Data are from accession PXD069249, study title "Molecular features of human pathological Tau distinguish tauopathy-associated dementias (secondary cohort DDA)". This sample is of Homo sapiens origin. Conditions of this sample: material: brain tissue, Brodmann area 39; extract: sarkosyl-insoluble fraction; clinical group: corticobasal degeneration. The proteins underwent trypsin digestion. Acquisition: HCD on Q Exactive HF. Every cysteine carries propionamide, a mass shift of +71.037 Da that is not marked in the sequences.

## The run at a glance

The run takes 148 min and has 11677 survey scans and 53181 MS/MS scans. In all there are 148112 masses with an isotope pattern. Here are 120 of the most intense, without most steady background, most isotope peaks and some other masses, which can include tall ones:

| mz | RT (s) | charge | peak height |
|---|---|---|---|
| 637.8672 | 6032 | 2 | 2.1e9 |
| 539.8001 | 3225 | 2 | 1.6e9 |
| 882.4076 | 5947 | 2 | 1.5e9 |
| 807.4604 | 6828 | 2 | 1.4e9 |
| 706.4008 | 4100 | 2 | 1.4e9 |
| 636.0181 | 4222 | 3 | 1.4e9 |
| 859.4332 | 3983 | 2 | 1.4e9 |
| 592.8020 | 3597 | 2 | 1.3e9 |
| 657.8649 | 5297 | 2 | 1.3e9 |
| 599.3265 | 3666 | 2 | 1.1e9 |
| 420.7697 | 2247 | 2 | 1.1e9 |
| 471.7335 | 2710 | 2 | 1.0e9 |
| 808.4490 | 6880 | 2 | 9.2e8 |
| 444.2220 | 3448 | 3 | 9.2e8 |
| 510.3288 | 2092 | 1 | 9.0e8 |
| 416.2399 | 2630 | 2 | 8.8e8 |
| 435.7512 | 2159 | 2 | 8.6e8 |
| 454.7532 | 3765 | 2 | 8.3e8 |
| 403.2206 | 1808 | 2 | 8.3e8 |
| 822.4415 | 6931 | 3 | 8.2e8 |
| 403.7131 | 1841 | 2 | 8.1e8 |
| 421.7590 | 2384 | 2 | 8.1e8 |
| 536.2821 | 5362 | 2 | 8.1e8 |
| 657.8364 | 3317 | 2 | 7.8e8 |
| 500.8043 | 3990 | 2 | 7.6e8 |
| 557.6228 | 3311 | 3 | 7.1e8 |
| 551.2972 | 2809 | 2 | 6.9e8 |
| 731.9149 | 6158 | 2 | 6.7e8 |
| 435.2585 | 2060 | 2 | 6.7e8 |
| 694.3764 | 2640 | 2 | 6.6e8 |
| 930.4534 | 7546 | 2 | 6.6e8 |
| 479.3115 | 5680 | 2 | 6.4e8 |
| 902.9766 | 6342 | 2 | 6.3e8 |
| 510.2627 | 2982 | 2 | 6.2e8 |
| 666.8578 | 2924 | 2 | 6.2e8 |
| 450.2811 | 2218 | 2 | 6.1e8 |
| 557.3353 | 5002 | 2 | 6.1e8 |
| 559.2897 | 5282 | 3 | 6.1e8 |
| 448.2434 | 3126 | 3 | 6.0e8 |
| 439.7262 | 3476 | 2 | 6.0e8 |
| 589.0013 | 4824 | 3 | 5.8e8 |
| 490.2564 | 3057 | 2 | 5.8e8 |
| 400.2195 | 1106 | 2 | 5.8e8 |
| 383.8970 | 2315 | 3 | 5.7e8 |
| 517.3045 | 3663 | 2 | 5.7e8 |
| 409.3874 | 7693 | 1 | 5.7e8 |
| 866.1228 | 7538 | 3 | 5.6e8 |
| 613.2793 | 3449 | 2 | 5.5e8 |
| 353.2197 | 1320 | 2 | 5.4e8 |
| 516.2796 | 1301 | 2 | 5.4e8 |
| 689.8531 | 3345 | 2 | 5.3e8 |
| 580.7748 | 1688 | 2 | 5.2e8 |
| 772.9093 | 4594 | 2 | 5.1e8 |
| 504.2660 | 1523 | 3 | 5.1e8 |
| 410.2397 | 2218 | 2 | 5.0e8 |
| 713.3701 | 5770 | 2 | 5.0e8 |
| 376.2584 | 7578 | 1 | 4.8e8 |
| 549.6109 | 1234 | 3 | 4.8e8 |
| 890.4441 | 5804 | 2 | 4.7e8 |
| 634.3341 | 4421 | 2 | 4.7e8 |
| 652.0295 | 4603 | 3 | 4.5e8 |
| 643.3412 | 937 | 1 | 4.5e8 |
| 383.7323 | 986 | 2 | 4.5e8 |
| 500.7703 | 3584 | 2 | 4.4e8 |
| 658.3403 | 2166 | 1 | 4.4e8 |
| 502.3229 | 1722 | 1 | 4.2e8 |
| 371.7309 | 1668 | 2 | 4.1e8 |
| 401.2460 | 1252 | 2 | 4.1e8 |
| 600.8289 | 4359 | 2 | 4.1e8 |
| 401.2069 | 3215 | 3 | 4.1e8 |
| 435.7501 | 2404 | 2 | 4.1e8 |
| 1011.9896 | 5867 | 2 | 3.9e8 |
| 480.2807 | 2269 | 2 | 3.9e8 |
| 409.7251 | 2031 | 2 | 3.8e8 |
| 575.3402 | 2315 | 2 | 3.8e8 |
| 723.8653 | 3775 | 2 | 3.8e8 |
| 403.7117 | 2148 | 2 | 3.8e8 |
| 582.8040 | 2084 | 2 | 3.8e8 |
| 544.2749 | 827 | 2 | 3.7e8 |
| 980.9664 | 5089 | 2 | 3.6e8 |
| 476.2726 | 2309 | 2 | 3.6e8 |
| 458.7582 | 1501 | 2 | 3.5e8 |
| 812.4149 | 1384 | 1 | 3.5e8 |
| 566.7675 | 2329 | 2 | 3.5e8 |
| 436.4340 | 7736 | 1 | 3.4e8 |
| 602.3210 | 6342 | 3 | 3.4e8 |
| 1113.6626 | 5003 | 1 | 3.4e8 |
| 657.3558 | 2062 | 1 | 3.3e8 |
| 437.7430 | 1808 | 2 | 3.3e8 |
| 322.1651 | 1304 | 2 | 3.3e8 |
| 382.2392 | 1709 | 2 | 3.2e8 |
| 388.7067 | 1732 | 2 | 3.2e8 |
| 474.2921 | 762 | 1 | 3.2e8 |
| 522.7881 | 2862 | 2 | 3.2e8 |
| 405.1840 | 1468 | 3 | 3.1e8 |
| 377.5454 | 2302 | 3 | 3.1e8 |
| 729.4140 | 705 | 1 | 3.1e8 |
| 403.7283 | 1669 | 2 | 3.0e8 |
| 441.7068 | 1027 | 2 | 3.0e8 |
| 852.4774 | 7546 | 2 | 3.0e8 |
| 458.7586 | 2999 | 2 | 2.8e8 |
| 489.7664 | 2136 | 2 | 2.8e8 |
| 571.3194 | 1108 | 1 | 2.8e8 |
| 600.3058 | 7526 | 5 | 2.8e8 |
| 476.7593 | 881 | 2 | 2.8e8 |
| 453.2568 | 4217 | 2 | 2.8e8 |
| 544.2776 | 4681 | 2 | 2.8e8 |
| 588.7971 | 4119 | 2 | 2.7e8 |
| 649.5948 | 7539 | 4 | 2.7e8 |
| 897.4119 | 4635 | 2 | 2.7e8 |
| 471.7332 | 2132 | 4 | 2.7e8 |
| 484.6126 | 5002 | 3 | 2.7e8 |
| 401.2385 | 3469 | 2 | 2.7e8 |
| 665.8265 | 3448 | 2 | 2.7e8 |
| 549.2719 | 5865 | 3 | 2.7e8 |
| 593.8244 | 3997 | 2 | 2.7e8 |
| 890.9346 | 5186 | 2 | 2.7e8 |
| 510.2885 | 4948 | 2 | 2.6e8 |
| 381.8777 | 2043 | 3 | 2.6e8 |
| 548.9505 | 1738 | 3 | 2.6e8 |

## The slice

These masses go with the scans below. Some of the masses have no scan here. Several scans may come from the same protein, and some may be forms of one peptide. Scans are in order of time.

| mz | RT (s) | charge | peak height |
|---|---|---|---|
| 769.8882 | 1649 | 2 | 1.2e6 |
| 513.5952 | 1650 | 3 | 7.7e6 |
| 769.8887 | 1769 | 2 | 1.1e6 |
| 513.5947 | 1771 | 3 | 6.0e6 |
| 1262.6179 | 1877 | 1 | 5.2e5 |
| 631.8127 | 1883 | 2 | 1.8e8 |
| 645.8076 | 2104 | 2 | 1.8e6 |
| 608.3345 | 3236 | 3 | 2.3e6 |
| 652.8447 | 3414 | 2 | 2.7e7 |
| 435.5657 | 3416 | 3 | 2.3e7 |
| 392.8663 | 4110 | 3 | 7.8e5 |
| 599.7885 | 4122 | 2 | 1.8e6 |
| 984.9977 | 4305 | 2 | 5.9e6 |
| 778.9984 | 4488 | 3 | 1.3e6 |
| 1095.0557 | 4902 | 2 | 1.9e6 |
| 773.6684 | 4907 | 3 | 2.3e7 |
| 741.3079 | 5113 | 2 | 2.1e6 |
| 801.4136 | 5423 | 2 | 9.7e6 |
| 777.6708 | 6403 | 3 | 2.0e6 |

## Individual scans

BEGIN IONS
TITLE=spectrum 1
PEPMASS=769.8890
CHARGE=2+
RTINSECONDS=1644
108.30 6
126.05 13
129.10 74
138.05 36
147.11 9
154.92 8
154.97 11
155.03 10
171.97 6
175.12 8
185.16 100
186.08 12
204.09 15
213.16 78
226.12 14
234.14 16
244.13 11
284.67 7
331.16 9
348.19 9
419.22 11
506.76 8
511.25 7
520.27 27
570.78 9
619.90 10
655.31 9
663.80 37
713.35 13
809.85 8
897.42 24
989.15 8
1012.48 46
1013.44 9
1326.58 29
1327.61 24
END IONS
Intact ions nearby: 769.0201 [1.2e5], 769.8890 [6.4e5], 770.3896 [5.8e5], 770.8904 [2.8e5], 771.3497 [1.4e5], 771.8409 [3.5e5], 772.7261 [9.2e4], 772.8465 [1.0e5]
Putative IDs:
1. IVADKDYS(+27.99)VTANSK (confidence 85%)
Interpreted peaks:
| m/z | ion |
|---|---|
| 129.10 | y1-18 |
| 147.11 | y1 |
| 185.16 | a2 |
| 213.16 | b2 |
| 234.14 | y2 |
| 244.13 | internal-DK |
| 331.16 | y3-17 |
| 348.19 | y3 |
| 419.22 | y4 |
| 520.27 | y5 |
| 570.78 | y10^2+ |
| 655.31 | y12-17^2+ |
| 663.80 | y12^2+ |
| 713.35 | y13^2+ |
| 897.42 | y8 |

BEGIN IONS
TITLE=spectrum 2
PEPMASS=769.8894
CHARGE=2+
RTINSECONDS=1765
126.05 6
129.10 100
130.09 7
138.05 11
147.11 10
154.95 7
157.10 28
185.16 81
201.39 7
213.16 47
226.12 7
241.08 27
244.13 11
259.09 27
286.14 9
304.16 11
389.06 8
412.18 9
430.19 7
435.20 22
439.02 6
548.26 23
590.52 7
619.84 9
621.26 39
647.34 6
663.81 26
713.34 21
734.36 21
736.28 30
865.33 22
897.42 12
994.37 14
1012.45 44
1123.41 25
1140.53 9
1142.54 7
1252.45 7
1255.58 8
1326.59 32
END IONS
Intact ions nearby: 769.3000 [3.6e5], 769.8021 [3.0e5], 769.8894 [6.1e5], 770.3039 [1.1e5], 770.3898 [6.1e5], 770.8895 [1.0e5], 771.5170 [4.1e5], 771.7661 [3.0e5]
The same precursor as scan 1, but 2 min later. A modification may sit on another residue here, which would move the fragments between the two sites. Recurring here: scan 1's b2, y1, y8, y12^2+ and y13^2+.
Putative IDs:
1. IVADKDYSVTANS(+27.99)K (confidence 85%)
Interpreted peaks:
| m/z | ion |
|---|---|
| 129.10 | y1-18 |
| 130.09 | y1-17 |
| 147.11 | y1 |
| 185.16 | a2 |
| 213.16 | b2 |
| 244.13 | y2-18 |
| 430.19 | y4-17 |
| 548.26 | y5 |
| 647.34 | y6 |
| 663.81 | y12^2+ |
| 713.34 | y13^2+ |
| 734.36 | y7 |
| 897.42 | y8 |
| 1012.45 | y9 |
| 1140.53 | y10 |
| 1255.58 | y11 |
| 1326.59 | y12 |

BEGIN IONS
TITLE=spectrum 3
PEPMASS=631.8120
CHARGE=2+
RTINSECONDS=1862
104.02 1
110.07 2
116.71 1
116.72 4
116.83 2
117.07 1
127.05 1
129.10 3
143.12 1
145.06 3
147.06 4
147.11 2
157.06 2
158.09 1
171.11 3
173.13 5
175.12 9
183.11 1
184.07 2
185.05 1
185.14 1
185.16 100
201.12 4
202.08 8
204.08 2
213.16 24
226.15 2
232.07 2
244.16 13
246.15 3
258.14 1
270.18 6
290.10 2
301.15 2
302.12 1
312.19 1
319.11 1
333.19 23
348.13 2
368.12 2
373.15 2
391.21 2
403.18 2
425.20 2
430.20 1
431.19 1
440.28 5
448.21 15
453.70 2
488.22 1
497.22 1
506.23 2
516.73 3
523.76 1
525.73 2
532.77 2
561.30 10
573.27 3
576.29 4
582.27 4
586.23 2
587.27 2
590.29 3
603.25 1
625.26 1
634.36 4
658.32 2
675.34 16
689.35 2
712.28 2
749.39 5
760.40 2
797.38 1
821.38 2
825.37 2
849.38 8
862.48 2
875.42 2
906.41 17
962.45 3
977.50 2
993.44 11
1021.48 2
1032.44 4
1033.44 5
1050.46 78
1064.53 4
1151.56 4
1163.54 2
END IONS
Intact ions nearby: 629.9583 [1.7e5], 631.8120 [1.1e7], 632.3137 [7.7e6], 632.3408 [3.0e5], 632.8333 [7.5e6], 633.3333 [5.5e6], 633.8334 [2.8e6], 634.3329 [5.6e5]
Putative IDs:
1. VIGSGCNLDSAR (confidence 99%)
Interpreted peaks:
| m/z | ion |
|---|---|
| 117.07 | internal-GS-28 |
| 127.05 | internal-GS-18 |
| 143.12 | internal-IG-28 |
| 145.06 | internal-GS |
| 158.09 | y1-17 |
| 171.11 | internal-IG |
| 175.12 | y1 |
| 184.07 | internal-GSG-18 |
| 185.16 | a2 |
| 202.08 | internal-GSG |
| 204.08 | internal-GC-28 |
| 213.16 | b2 |
| 232.07 | internal-GC |
| 246.15 | y2 |
| 258.14 | internal-IGS |
| 270.18 | b3 |
| 319.11 | internal-SGC |
| 333.19 | y3 |
| 425.20 | y7^2+ |
| 430.20 | y4-18 |
| 431.19 | y4-17 |
| 448.21 | y4 |
| 453.70 | y8^2+ |
| 488.22 | y9-18^2+ |
| 497.22 | y9^2+ |
| 516.73 | y10-18^2+ |
| 525.73 | y10^2+ |
| 561.30 | y5 |
| 573.27 | y11-18^2+ |
| 582.27 | y11^2+ |
| 658.32 | y6-17 |
| 675.34 | y6 |
| 849.38 | y7 |
| 906.41 | y8 |
| 993.44 | y9 |
| 1032.44 | y10-18 |
| 1033.44 | y10-17 |
| 1050.46 | y10 |
| 1163.54 | y11 |

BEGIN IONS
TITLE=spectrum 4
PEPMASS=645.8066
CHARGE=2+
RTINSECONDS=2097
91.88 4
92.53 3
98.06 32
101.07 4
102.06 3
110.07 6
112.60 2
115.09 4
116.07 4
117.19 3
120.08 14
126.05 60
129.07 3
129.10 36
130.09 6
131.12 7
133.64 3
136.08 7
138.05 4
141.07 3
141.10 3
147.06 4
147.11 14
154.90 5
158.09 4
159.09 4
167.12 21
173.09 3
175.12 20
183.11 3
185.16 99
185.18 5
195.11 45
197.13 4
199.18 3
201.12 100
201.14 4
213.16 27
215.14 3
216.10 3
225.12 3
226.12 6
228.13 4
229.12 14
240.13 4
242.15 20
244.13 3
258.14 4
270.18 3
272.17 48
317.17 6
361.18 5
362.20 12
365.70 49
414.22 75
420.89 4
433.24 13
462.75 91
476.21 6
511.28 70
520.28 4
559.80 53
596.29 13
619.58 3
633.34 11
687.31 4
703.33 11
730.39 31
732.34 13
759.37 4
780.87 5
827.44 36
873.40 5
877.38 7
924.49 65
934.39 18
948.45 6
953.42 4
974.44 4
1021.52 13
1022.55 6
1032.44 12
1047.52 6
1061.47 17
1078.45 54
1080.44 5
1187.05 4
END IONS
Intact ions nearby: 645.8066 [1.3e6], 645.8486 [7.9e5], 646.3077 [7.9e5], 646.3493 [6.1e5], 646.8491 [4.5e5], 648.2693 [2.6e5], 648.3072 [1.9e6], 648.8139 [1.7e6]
Compared with scan 3, the neutral mass is about 27.99 Da heavier. Recurring here: scan 3's b2, b3 and y1. Moved by the same mass: that scan's y3 to 361.18, y4 to 476.21, y6 to 703.33, y7 to 877.38, y8 to 934.39.
Putative IDs:
1. VIGSGCNLDS(+27.99)AR (confidence 75%)
Interpreted peaks:
| m/z | ion |
|---|---|
| 158.09 | y1-17 |
| 175.12 | y1 |
| 185.16 | a2 |
| 213.16 | b2 |
| 270.18 | b3 |
| 361.18 | y3 |
| 476.21 | y4 |
| 703.33 | y6 |
| 877.38 | y7 |
| 934.39 | y8 |
| 1078.45 | y10 |

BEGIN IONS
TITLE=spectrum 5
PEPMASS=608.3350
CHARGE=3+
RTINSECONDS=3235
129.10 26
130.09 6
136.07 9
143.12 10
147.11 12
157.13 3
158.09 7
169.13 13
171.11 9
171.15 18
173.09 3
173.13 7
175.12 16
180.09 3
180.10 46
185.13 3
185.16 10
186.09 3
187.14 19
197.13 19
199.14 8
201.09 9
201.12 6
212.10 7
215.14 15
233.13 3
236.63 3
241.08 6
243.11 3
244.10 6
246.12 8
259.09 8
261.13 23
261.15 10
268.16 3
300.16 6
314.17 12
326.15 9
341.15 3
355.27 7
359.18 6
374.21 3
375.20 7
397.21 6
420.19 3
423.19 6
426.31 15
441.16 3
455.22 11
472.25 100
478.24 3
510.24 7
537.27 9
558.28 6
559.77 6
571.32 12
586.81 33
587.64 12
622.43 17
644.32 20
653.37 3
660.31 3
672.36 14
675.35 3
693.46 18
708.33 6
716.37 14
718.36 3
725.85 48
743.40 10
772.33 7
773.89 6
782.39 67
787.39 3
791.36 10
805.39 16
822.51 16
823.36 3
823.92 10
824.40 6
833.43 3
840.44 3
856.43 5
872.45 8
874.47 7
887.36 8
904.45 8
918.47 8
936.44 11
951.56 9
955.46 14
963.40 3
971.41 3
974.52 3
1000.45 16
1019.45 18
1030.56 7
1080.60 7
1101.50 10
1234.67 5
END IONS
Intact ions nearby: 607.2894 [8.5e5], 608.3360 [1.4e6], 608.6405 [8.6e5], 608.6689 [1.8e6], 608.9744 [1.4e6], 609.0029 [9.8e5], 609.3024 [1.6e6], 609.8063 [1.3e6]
Putative IDs:
1. KLIAPVAEEEATVPNNK (confidence 99%)
Interpreted peaks:
| m/z | ion |
|---|---|
| 129.10 | y1-18 |
| 130.09 | y1-17 |
| 147.11 | y1 |
| 169.13 | b3-18^2+ |
| 236.63 | y4^2+ |
| 261.15 | y2 |
| 268.16 | internal-APV |
| 300.16 | internal-VAE |
| 326.15 | internal-PNN |
| 355.27 | b3 |
| 375.20 | y3 |
| 397.21 | internal-PVAE |
| 426.31 | b4 |
| 455.22 | y4-17 |
| 472.25 | y4 |
| 571.32 | y5 |
| 622.43 | b6 |
| 672.36 | y6 |
| 693.46 | b7 |
| 725.85 | y14-18^2+ |
| 743.40 | y7 |
| 782.39 | y15-18^2+ |
| 822.51 | b8 |
| 872.45 | y8 |
| 951.56 | b9 |
| 1080.60 | b10 |
| 1234.67 | b12-18 |

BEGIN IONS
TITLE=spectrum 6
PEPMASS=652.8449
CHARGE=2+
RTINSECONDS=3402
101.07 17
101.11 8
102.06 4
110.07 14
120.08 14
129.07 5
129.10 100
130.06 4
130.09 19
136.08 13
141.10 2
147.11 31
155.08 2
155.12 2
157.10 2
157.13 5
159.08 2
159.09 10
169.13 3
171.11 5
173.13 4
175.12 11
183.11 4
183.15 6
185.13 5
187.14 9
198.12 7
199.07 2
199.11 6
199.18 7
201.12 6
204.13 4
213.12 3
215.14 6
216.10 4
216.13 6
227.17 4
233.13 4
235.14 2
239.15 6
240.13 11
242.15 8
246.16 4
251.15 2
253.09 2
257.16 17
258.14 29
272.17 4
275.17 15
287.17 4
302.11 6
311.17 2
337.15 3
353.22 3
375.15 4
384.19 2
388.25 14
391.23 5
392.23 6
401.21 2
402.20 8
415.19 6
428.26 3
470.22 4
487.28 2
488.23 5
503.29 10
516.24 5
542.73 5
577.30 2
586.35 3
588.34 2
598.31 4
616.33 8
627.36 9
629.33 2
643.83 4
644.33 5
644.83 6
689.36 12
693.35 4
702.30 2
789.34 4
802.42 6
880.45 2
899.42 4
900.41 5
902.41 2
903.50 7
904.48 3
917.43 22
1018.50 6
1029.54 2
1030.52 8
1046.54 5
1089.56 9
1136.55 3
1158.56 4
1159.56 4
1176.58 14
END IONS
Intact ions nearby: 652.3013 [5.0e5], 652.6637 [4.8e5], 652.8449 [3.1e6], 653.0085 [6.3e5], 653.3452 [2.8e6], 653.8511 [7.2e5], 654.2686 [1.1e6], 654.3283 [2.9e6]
Putative IDs:
1. KSADTLWDIQK (confidence 99%)
Interpreted peaks:
| m/z | ion |
|---|---|
| 101.07 | imm(Q) |
| 101.11 | a1 |
| 129.10 | y1-18 |
| 130.09 | y1-17 |
| 147.11 | y1 |
| 159.09 | imm(W) |
| 198.12 | b2-18 |
| 199.11 | b2-17 |
| 216.13 | b2 |
| 257.16 | y2-18 |
| 258.14 | y2-17 |
| 275.17 | y2 |
| 287.17 | b3 |
| 375.15 | internal-SADT |
| 384.19 | b4-18 |
| 388.25 | y3 |
| 402.20 | b4 |
| 415.19 | internal-LWD |
| 503.29 | y4 |
| 516.24 | internal-DTLW |
| 588.34 | a6 |
| 598.31 | b6-18 |
| 616.33 | b6 |
| 643.83 | parent-18^2+ |
| 644.33 | parent-17^2+ |
| 644.83 | parent-17^2+ isotope |
| 689.36 | y5 |
| 802.42 | b7 |
| 899.42 | b8-18 |
| 900.41 | b8-17 |
| 903.50 | y7 |
| 917.43 | b8 |
| 1018.50 | y8 |
| 1030.52 | b9 |
| 1089.56 | y9 |
| 1158.56 | b10 |
| 1159.56 | y10-17 |
| 1176.58 | y10 |

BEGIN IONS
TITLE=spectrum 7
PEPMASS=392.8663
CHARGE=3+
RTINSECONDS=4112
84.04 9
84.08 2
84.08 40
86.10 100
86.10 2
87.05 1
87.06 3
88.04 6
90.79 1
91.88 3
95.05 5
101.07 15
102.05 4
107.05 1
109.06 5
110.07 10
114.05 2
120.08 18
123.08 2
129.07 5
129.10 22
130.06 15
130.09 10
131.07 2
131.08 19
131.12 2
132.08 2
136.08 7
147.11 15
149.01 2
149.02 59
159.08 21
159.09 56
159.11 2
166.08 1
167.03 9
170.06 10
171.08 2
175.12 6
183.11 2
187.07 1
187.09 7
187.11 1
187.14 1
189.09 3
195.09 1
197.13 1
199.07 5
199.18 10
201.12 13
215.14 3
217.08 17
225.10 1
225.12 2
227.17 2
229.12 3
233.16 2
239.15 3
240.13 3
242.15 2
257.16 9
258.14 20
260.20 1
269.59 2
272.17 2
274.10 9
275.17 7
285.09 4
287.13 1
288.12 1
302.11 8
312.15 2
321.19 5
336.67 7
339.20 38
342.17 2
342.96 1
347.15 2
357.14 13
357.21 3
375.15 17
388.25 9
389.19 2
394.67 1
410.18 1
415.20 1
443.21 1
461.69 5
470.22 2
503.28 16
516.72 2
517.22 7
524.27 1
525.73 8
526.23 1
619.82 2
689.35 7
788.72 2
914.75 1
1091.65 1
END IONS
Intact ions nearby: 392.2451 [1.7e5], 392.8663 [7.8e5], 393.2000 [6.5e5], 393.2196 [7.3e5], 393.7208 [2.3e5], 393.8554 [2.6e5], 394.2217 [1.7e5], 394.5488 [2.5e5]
Against scan 6, the neutral mass is about 128.10 Da lighter. The peaks in common include scan 6's y1, y2, y3, y4 and y5. Moved by the same mass: that scan's b3 to 159.08 (b2 here), b4 to 274.10 (b3 here).
Putative IDs:
1. SADTLWDIQK (confidence 99%)
Interpreted peaks:
| m/z | ion |
|---|---|
| 84.04 | imm(Q-17) |
| 84.08 | imm(K-17) |
| 86.10 | imm(L/I) |
| 88.04 | imm(D) |
| 101.07 | imm(Q) |
| 129.10 | y1-18 |
| 130.09 | y1-17 |
| 131.08 | a2 |
| 147.11 | y1 |
| 159.08 | b2 |
| 159.09 | imm(W) |
| 187.07 | internal-AD |
| 187.14 | internal-TL-28 |
| 189.09 | internal-DT-28 |
| 197.13 | internal-TL-18 |
| 199.07 | internal-DT-18 |
| 201.12 | internal-DI-28 |
| 215.14 | internal-TL |
| 217.08 | internal-DT |
| 229.12 | internal-DI |
| 242.15 | internal-IQ |
| 257.16 | y2-18 |
| 258.14 | y2-17 |
| 274.10 | b3 |
| 275.17 | y2 |
| 288.12 | internal-ADT |
| 302.11 | internal-WD |
| 336.67 | y5-17^2+ |
| 347.15 | a4 |
| 357.14 | b4-18 |
| 375.15 | b4 |
| 388.25 | y3 |
| 415.20 | internal-LWD |
| 470.22 | b5-18 |
| 503.28 | y4 |
| 689.35 | y5 |

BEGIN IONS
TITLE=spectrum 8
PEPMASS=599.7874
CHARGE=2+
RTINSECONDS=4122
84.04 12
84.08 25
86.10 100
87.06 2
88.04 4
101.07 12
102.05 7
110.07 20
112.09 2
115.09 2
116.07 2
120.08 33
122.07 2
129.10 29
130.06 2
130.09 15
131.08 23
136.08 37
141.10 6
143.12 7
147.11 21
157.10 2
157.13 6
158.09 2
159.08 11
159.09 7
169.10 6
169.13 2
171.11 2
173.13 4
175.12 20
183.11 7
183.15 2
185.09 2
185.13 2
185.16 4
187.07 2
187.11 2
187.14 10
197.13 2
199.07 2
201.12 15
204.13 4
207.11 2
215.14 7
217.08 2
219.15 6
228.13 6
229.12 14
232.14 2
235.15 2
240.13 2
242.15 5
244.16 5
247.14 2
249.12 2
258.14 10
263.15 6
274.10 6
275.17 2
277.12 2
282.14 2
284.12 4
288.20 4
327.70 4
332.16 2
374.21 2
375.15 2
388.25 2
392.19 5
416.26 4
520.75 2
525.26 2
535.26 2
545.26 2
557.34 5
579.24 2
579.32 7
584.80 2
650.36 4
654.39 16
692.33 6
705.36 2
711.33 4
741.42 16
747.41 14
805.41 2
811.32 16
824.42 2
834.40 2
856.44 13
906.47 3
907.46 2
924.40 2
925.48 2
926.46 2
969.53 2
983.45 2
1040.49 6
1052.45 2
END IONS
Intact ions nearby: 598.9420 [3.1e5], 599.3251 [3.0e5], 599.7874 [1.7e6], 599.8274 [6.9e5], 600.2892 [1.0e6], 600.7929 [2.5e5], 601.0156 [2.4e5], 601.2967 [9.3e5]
Compared with scan 7, the neutral mass is about 21.98 Da heavier. The peaks in common include that scan's b2, b3, b4, y1, y2 and y3. Shifted by that mass: scan 7's y4 to 525.26, y5 to 711.33.
Putative IDs:
1. SADTLWDIQK plus a sodium ion in place of a proton (+21.982 Da), site not determined (confidence 90%)
Interpreted peaks:
| m/z | ion |
|---|---|
| 84.04 | imm(Q-17) |
| 84.08 | imm(K-17) |
| 86.10 | imm(L/I) |
| 88.04 | imm(D) |
| 101.07 | imm(Q) |
| 129.10 | y1-18 |
| 130.09 | y1-17 |
| 131.08 | a2 |
| 147.11 | y1 |
| 159.08 | b2 |
| 159.09 | imm(W) |
| 258.14 | y2-17 |
| 274.10 | b3 |
| 275.17 | y2 |
| 375.15 | b4 |
| 388.25 | y3 |
| 520.75 | y8^2+ |
| 525.26 | y4 |
| 711.33 | y5 |
| 811.32 | b7 |
| 824.42 | y6 |
| 907.46 | y7-18 |
| 924.40 | b8 |
| 925.48 | y7 |
| 1040.49 | y8 |
| 1052.45 | b9 |

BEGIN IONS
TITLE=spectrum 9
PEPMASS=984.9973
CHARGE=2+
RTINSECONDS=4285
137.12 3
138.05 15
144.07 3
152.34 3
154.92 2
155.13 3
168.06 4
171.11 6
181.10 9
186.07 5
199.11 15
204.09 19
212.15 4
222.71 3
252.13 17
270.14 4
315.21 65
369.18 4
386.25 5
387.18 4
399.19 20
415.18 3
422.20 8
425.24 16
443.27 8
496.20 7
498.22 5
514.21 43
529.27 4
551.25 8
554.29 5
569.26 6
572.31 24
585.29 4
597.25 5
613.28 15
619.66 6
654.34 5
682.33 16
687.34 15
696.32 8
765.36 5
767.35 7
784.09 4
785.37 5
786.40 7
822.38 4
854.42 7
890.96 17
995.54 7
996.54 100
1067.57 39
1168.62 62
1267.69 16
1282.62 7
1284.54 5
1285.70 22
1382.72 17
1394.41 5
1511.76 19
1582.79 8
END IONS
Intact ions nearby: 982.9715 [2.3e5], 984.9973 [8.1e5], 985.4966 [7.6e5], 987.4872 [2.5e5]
Putative IDs:
1. STPTAEDVTAPLVDE(+14.02)GAPGK (confidence 80%)
Interpreted peaks:
| m/z | ion |
|---|---|
| 171.11 | internal-TP-28 |
| 181.10 | internal-TP-18 |
| 199.11 | internal-TP |
| 369.18 | b4-18 |
| 387.18 | b4 |
| 399.19 | internal-PTAE |
| 415.18 | internal-AEDV |
| 425.24 | internal-PLVD |
| 514.21 | internal-PTAED |
| 554.29 | y6-18 |
| 569.26 | b6-18 |
| 572.31 | y6 |
| 613.28 | internal-PTAEDV |
| 687.34 | y7 |
| 786.40 | y8 |
| 890.96 | y18^2+ |
| 996.54 | y10 |
| 1067.57 | y11 |
| 1168.62 | y12 |
| 1267.69 | y13 |
| 1382.72 | y14 |
| 1511.76 | y15 |
| 1582.79 | y16 |

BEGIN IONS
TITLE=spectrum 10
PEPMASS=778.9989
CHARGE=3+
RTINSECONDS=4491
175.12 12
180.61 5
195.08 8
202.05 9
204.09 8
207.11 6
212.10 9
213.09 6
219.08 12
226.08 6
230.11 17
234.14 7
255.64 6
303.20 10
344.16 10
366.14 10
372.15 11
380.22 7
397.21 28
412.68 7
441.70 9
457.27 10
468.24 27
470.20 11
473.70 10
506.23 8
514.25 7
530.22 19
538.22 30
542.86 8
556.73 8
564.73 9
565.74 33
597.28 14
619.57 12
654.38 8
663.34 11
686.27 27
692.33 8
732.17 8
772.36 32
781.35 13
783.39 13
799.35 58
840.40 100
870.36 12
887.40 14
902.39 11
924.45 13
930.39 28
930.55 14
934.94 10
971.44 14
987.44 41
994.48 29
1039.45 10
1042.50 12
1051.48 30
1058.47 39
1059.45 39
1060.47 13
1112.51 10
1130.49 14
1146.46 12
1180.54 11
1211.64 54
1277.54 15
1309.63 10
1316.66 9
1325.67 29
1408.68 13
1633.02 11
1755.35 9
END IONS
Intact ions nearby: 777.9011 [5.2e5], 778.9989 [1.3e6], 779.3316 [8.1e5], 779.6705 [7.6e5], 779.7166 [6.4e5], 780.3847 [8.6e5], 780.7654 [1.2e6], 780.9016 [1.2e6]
Putative IDs:
1. ASSHSTDLMEAM(+15.99)AM(+15.99)GSVEASYK (confidence 98%)
Interpreted peaks:
| m/z | ion |
|---|---|
| 219.08 | internal-AM(+15.99) |
| 397.21 | y3 |
| 468.24 | y4 |
| 470.20 | b5 |
| 530.22 | b10^2+ |
| 565.74 | b11^2+ |
| 597.28 | y5 |
| 686.27 | b7 |
| 781.35 | b8-18 |
| 783.39 | y7 |
| 799.35 | b8 |
| 840.40 | y8 |
| 902.39 | a9 |
| 930.39 | b9 |
| 987.44 | y9 |
| 994.48 | y10-64 |
| 1058.47 | y10 |
| 1059.45 | b10 |
| 1130.49 | b11 |

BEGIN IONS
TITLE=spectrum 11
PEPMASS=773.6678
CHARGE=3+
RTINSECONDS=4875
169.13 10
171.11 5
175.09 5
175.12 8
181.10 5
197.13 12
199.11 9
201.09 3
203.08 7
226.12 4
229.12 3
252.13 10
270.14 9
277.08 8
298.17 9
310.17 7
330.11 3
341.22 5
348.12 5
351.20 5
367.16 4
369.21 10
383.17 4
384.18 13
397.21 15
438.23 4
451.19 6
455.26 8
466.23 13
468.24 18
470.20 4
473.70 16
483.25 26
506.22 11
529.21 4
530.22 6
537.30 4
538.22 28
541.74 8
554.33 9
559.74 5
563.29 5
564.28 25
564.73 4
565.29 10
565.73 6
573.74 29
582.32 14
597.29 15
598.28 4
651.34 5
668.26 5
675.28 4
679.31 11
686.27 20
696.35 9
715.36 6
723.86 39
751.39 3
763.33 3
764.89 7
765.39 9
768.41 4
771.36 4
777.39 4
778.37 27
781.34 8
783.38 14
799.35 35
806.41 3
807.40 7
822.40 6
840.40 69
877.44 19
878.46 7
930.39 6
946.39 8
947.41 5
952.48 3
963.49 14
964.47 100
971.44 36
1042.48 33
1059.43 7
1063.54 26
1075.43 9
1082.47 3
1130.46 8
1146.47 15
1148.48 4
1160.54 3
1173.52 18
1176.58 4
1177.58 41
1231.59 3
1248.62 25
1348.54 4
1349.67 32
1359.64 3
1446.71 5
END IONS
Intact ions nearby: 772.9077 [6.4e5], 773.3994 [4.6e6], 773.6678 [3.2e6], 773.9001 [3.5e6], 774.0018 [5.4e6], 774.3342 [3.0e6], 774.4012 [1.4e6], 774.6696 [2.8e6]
Compared with scan 10, the neutral mass is about 15.99 Da lighter. Shared peaks include that scan's b5, b7, b8, y3, y4, y5, y7 and y8. Shifted by that mass: that scan's y9 to 971.44, y10 to 1042.48.
Putative IDs:
1. ASSHSTDLM(+15.99)EAMAMGSVEASYK (confidence 99%)
Interpreted peaks:
| m/z | ion |
|---|---|
| 199.11 | y3^2+ |
| 310.17 | y2 |
| 330.11 | internal-M(+15.99)EA-18 |
| 348.12 | internal-M(+15.99)EA |
| 383.17 | b4 |
| 397.21 | y3 |
| 468.24 | y4 |
| 470.20 | b5 |
| 473.70 | b9^2+ |
| 529.21 | b10-18^2+ |
| 538.22 | b10^2+ |
| 564.73 | b11-18^2+ |
| 573.74 | b11^2+ |
| 597.29 | y5 |
| 668.26 | b7-18 |
| 686.27 | b7 |
| 696.35 | y6 |
| 771.36 | a8 |
| 781.34 | b8-18 |
| 783.38 | y7 |
| 799.35 | b8 |
| 822.40 | y8-18 |
| 840.40 | y8 |
| 946.39 | b9 |
| 971.44 | y9 |
| 1042.48 | y10 |
| 1075.43 | b10 |
| 1082.47 | b11-64 |
| 1146.47 | b11 |
| 1173.52 | y11 |
| 1348.54 | b13 |

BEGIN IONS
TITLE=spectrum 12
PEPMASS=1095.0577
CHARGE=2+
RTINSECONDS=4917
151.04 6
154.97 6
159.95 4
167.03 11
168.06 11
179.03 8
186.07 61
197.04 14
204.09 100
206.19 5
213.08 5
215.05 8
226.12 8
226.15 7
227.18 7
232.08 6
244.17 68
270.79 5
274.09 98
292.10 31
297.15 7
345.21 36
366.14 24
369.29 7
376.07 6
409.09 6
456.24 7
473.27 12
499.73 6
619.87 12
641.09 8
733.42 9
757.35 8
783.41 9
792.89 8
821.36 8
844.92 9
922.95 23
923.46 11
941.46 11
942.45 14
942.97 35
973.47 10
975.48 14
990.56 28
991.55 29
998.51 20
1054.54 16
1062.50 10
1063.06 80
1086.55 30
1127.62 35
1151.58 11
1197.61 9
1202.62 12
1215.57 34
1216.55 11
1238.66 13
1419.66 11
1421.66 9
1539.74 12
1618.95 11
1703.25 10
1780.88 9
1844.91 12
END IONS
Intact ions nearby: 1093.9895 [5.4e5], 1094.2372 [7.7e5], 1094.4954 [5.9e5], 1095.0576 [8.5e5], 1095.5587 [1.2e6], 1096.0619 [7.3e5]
Putative IDs:
1. LKGEMM(+15.99)DLQHGSLFLQTPK (confidence 55%)
2. LKGEM(+15.99)MDLQHGSLFLQTPK (confidence 35%)
Interpreted peaks under the best match:
| m/z | ion |
|---|---|
| 226.15 | y2-18 |
| 244.17 | y2 |
| 345.21 | y3 |
| 456.24 | y4-17 |
| 473.27 | y4 |
| 733.42 | y6 |
| 821.36 | b7 |
| 922.95 | b16^2+ |
| 973.47 | b17^2+ |
| 990.56 | y9 |
| 1062.50 | b9 |
| 1063.06 | parent-64^2+ |
| 1086.55 | parent-17^2+ |
| 1127.62 | y10 |
| 1238.66 | y11-17 |
| 1844.91 | b16 |

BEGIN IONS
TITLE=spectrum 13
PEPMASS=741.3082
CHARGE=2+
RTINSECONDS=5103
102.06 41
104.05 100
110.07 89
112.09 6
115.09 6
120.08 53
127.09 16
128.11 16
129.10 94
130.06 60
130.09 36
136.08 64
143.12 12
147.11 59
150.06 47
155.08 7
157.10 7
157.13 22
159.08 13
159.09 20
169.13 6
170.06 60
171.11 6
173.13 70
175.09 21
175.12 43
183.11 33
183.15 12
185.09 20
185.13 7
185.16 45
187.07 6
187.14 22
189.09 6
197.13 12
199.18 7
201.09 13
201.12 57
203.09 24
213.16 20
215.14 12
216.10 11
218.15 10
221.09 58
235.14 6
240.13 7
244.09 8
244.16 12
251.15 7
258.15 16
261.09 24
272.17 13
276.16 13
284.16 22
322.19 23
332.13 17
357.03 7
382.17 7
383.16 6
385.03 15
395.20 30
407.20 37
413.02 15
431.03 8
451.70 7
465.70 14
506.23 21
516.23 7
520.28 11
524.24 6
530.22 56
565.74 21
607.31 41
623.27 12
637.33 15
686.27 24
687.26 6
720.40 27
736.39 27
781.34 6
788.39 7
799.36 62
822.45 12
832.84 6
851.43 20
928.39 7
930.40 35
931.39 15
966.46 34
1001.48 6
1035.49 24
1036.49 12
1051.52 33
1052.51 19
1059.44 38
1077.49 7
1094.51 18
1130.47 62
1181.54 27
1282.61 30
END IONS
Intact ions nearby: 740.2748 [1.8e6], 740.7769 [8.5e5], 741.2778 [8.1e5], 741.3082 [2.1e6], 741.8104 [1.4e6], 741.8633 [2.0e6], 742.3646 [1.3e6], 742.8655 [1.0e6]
Compared with scan 11, the neutral mass is about 837.38 Da lighter. Shared peaks include that scan's b4, b7 and b8.
Putative IDs:
1. ASSHSTDLMEAMAM (confidence 99%)
Interpreted peaks:
| m/z | ion |
|---|---|
| 102.06 | imm(E) |
| 104.05 | imm(M) |
| 110.07 | imm(H) |
| 150.06 | y1 |
| 159.08 | b2 |
| 203.09 | y2-18 |
| 221.09 | y2 |
| 332.13 | internal-MEA |
| 383.16 | b4 |
| 465.70 | b9^2+ |
| 530.22 | b10^2+ |
| 565.74 | b11^2+ |
| 686.27 | b7 |
| 781.34 | b8-18 |
| 799.36 | b8 |
| 930.40 | b9 |
| 1059.44 | b10 |
| 1130.47 | b11 |

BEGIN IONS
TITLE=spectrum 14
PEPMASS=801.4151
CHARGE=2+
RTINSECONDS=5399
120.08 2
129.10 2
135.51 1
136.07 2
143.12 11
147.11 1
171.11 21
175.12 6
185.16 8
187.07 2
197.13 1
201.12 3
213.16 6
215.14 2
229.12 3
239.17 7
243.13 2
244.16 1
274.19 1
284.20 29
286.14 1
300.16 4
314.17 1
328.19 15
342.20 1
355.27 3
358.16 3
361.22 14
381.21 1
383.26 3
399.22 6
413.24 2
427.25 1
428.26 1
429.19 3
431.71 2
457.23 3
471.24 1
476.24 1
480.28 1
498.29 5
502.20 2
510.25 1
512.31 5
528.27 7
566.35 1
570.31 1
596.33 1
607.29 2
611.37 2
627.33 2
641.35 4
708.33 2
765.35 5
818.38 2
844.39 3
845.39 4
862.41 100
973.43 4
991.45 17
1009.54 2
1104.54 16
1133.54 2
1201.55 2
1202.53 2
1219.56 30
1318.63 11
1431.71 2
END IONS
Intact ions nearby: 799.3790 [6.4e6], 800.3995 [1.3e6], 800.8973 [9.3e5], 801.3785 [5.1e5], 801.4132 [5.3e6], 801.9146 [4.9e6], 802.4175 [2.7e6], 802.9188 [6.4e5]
Putative IDs:
1. AVLVDLEPGTMDSVR (confidence 99%)
Interpreted peaks:
| m/z | ion |
|---|---|
| 143.12 | a2 |
| 171.11 | b2 |
| 175.12 | y1 |
| 185.16 | internal-VL-28 |
| 201.12 | internal-DL-28 |
| 213.16 | internal-VL |
| 215.14 | internal-LE-28 |
| 229.12 | internal-DL |
| 243.13 | internal-LE |
| 274.19 | y2 |
| 284.20 | b3 |
| 328.19 | internal-LVD |
| 355.27 | a4 |
| 358.16 | internal-DLE |
| 361.22 | y3 |
| 383.26 | b4 |
| 427.25 | internal-VLVD |
| 431.71 | y8^2+ |
| 457.23 | internal-VDLE |
| 476.24 | y4 |
| 480.28 | b5-18 |
| 498.29 | b5 |
| 502.20 | internal-PGTMD |
| 607.29 | y5 |
| 611.37 | b6 |
| 708.33 | y6 |
| 765.35 | y7 |
| 844.39 | y8-18 |
| 845.39 | y8-17 |
| 862.41 | y8 |
| 973.43 | y9-18 |
| 991.45 | y9 |
| 1104.54 | y10 |
| 1201.55 | y11-18 |
| 1202.53 | y11-17 |
| 1219.56 | y11 |
| 1318.63 | y12 |
| 1431.71 | y13 |

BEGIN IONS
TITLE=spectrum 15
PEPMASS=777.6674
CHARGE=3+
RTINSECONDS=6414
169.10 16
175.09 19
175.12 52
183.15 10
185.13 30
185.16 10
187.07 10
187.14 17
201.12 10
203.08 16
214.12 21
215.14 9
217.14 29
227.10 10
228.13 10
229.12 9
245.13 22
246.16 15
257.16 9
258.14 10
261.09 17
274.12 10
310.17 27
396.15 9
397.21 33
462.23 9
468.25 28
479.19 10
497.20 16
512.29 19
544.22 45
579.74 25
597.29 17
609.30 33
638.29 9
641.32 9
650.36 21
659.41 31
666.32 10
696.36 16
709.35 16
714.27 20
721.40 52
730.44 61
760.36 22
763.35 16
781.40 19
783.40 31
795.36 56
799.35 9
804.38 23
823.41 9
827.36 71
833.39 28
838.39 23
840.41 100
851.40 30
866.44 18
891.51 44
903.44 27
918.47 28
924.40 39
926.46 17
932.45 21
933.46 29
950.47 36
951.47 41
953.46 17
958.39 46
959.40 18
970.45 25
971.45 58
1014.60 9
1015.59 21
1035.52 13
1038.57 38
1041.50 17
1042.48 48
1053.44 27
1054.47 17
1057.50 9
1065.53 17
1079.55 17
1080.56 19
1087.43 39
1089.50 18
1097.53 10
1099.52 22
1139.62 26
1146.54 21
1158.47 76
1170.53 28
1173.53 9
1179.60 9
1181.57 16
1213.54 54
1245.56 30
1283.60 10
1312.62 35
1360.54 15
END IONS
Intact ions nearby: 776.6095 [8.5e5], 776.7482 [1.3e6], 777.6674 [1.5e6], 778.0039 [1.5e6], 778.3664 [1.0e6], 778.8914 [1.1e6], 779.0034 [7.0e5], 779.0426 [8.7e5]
Against scan 10, the neutral mass is about 3.99 Da lighter. Shared peaks include that scan's y3, y4, y5, y7 and y8.
Putative IDs:
1. AS(+27.99)SHSTDLMEAMAMGSVEASYK (confidence 55%)
2. ASS(+27.99)HSTDLMEAMAMGSVEASYK (confidence 10%)
3. ASSHS(+27.99)TDLMEAMAMGSVEASYK (confidence 10%)
Interpreted peaks under the best match:
| m/z | ion |
|---|---|
| 187.07 | b2 |
| 274.12 | internal-AMA |
| 310.17 | y2 |
| 397.21 | y3 |
| 468.25 | y4 |
| 544.22 | b10^2+ |
| 579.74 | b11^2+ |
| 597.29 | y5 |
| 696.36 | y6 |
| 714.27 | b7 |
| 783.40 | y7 |
| 799.35 | a8 |
| 827.36 | b8 |
| 840.41 | y8 |
| 953.46 | y9-18 |
| 958.39 | b9 |
| 971.45 | y9 |
| 1042.48 | y10 |
| 1087.43 | b10 |
| 1158.47 | b11 |
| 1173.53 | y11 |
| 1360.54 | b13 |

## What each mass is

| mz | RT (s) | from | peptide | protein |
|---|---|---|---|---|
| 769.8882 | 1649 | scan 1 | IVADKDYS(+27.99)VTANSK | LDHB |
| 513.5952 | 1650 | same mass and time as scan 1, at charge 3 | IVADKDYS(+27.99)VTANSK | LDHB |
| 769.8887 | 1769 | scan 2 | IVADKDYSVTANS(+27.99)K | LDHB |
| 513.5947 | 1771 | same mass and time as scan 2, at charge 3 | IVADKDYSVTANS(+27.99)K | LDHB |
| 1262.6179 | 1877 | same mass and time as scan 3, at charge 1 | VIGSGCNLDSAR | LDHB (or a close relative) |
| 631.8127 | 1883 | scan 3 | VIGSGCNLDSAR | LDHB (or a close relative) |
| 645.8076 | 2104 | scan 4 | VIGSGCNLDS(+27.99)AR (uncertain) | LDHB (or a close relative), if the peptide is right |
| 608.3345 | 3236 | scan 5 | KLIAPVAEEEATVPNNK | LDHB |
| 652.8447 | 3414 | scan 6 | KSADTLWDIQK | LDHB |
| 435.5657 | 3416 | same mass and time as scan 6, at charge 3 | KSADTLWDIQK | LDHB |
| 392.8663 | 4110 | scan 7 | SADTLWDIQK | LDHB |
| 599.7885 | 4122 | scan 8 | SADTLWDIQK plus a sodium ion in place of a proton (+21.982 Da), site not determined | LDHB |
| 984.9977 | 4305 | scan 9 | STPTAEDVTAPLVDE(+14.02)GAPGK (uncertain) | MAPT, if the peptide is right |
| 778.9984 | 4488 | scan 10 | ASSHSTDLMEAM(+15.99)AM(+15.99)GSVEASYK | PKM |
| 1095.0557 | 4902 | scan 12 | LKGEMM(+15.99)DLQHGSLFLQTPK (site uncertain) | LDHB |
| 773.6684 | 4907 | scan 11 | ASSHSTDLM(+15.99)EAMAMGSVEASYK | PKM |
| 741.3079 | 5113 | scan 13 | ASSHSTDLMEAMAM | PKM |
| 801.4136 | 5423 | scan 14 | AVLVDLEPGTMDSVR | TUBB4B (or a close relative) |
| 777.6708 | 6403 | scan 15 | AS(+27.99)SHSTDLMEAMAMGSVEASYK (uncertain) | PKM, if the peptide is right |

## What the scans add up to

- Scans 1, 2, 3, 5, 6, 7, 8 and 12: 6 peptides of L-lactate dehydrogenase B chain (LDHB, P07195). These scans cover residues 7-23, 59-91, 159-170 and 319-329 of its 334 residues. 1 of the peptides could also come from a close relative. Scan 4 may belong here too.
- Scans 10, 11 and 13: 2 peptides of Isoform M1 of Pyruvate kinase PKM (PKM, P14618-2). These scans cover residues 401-422 of its 531 residues. Scan 15 may belong here too.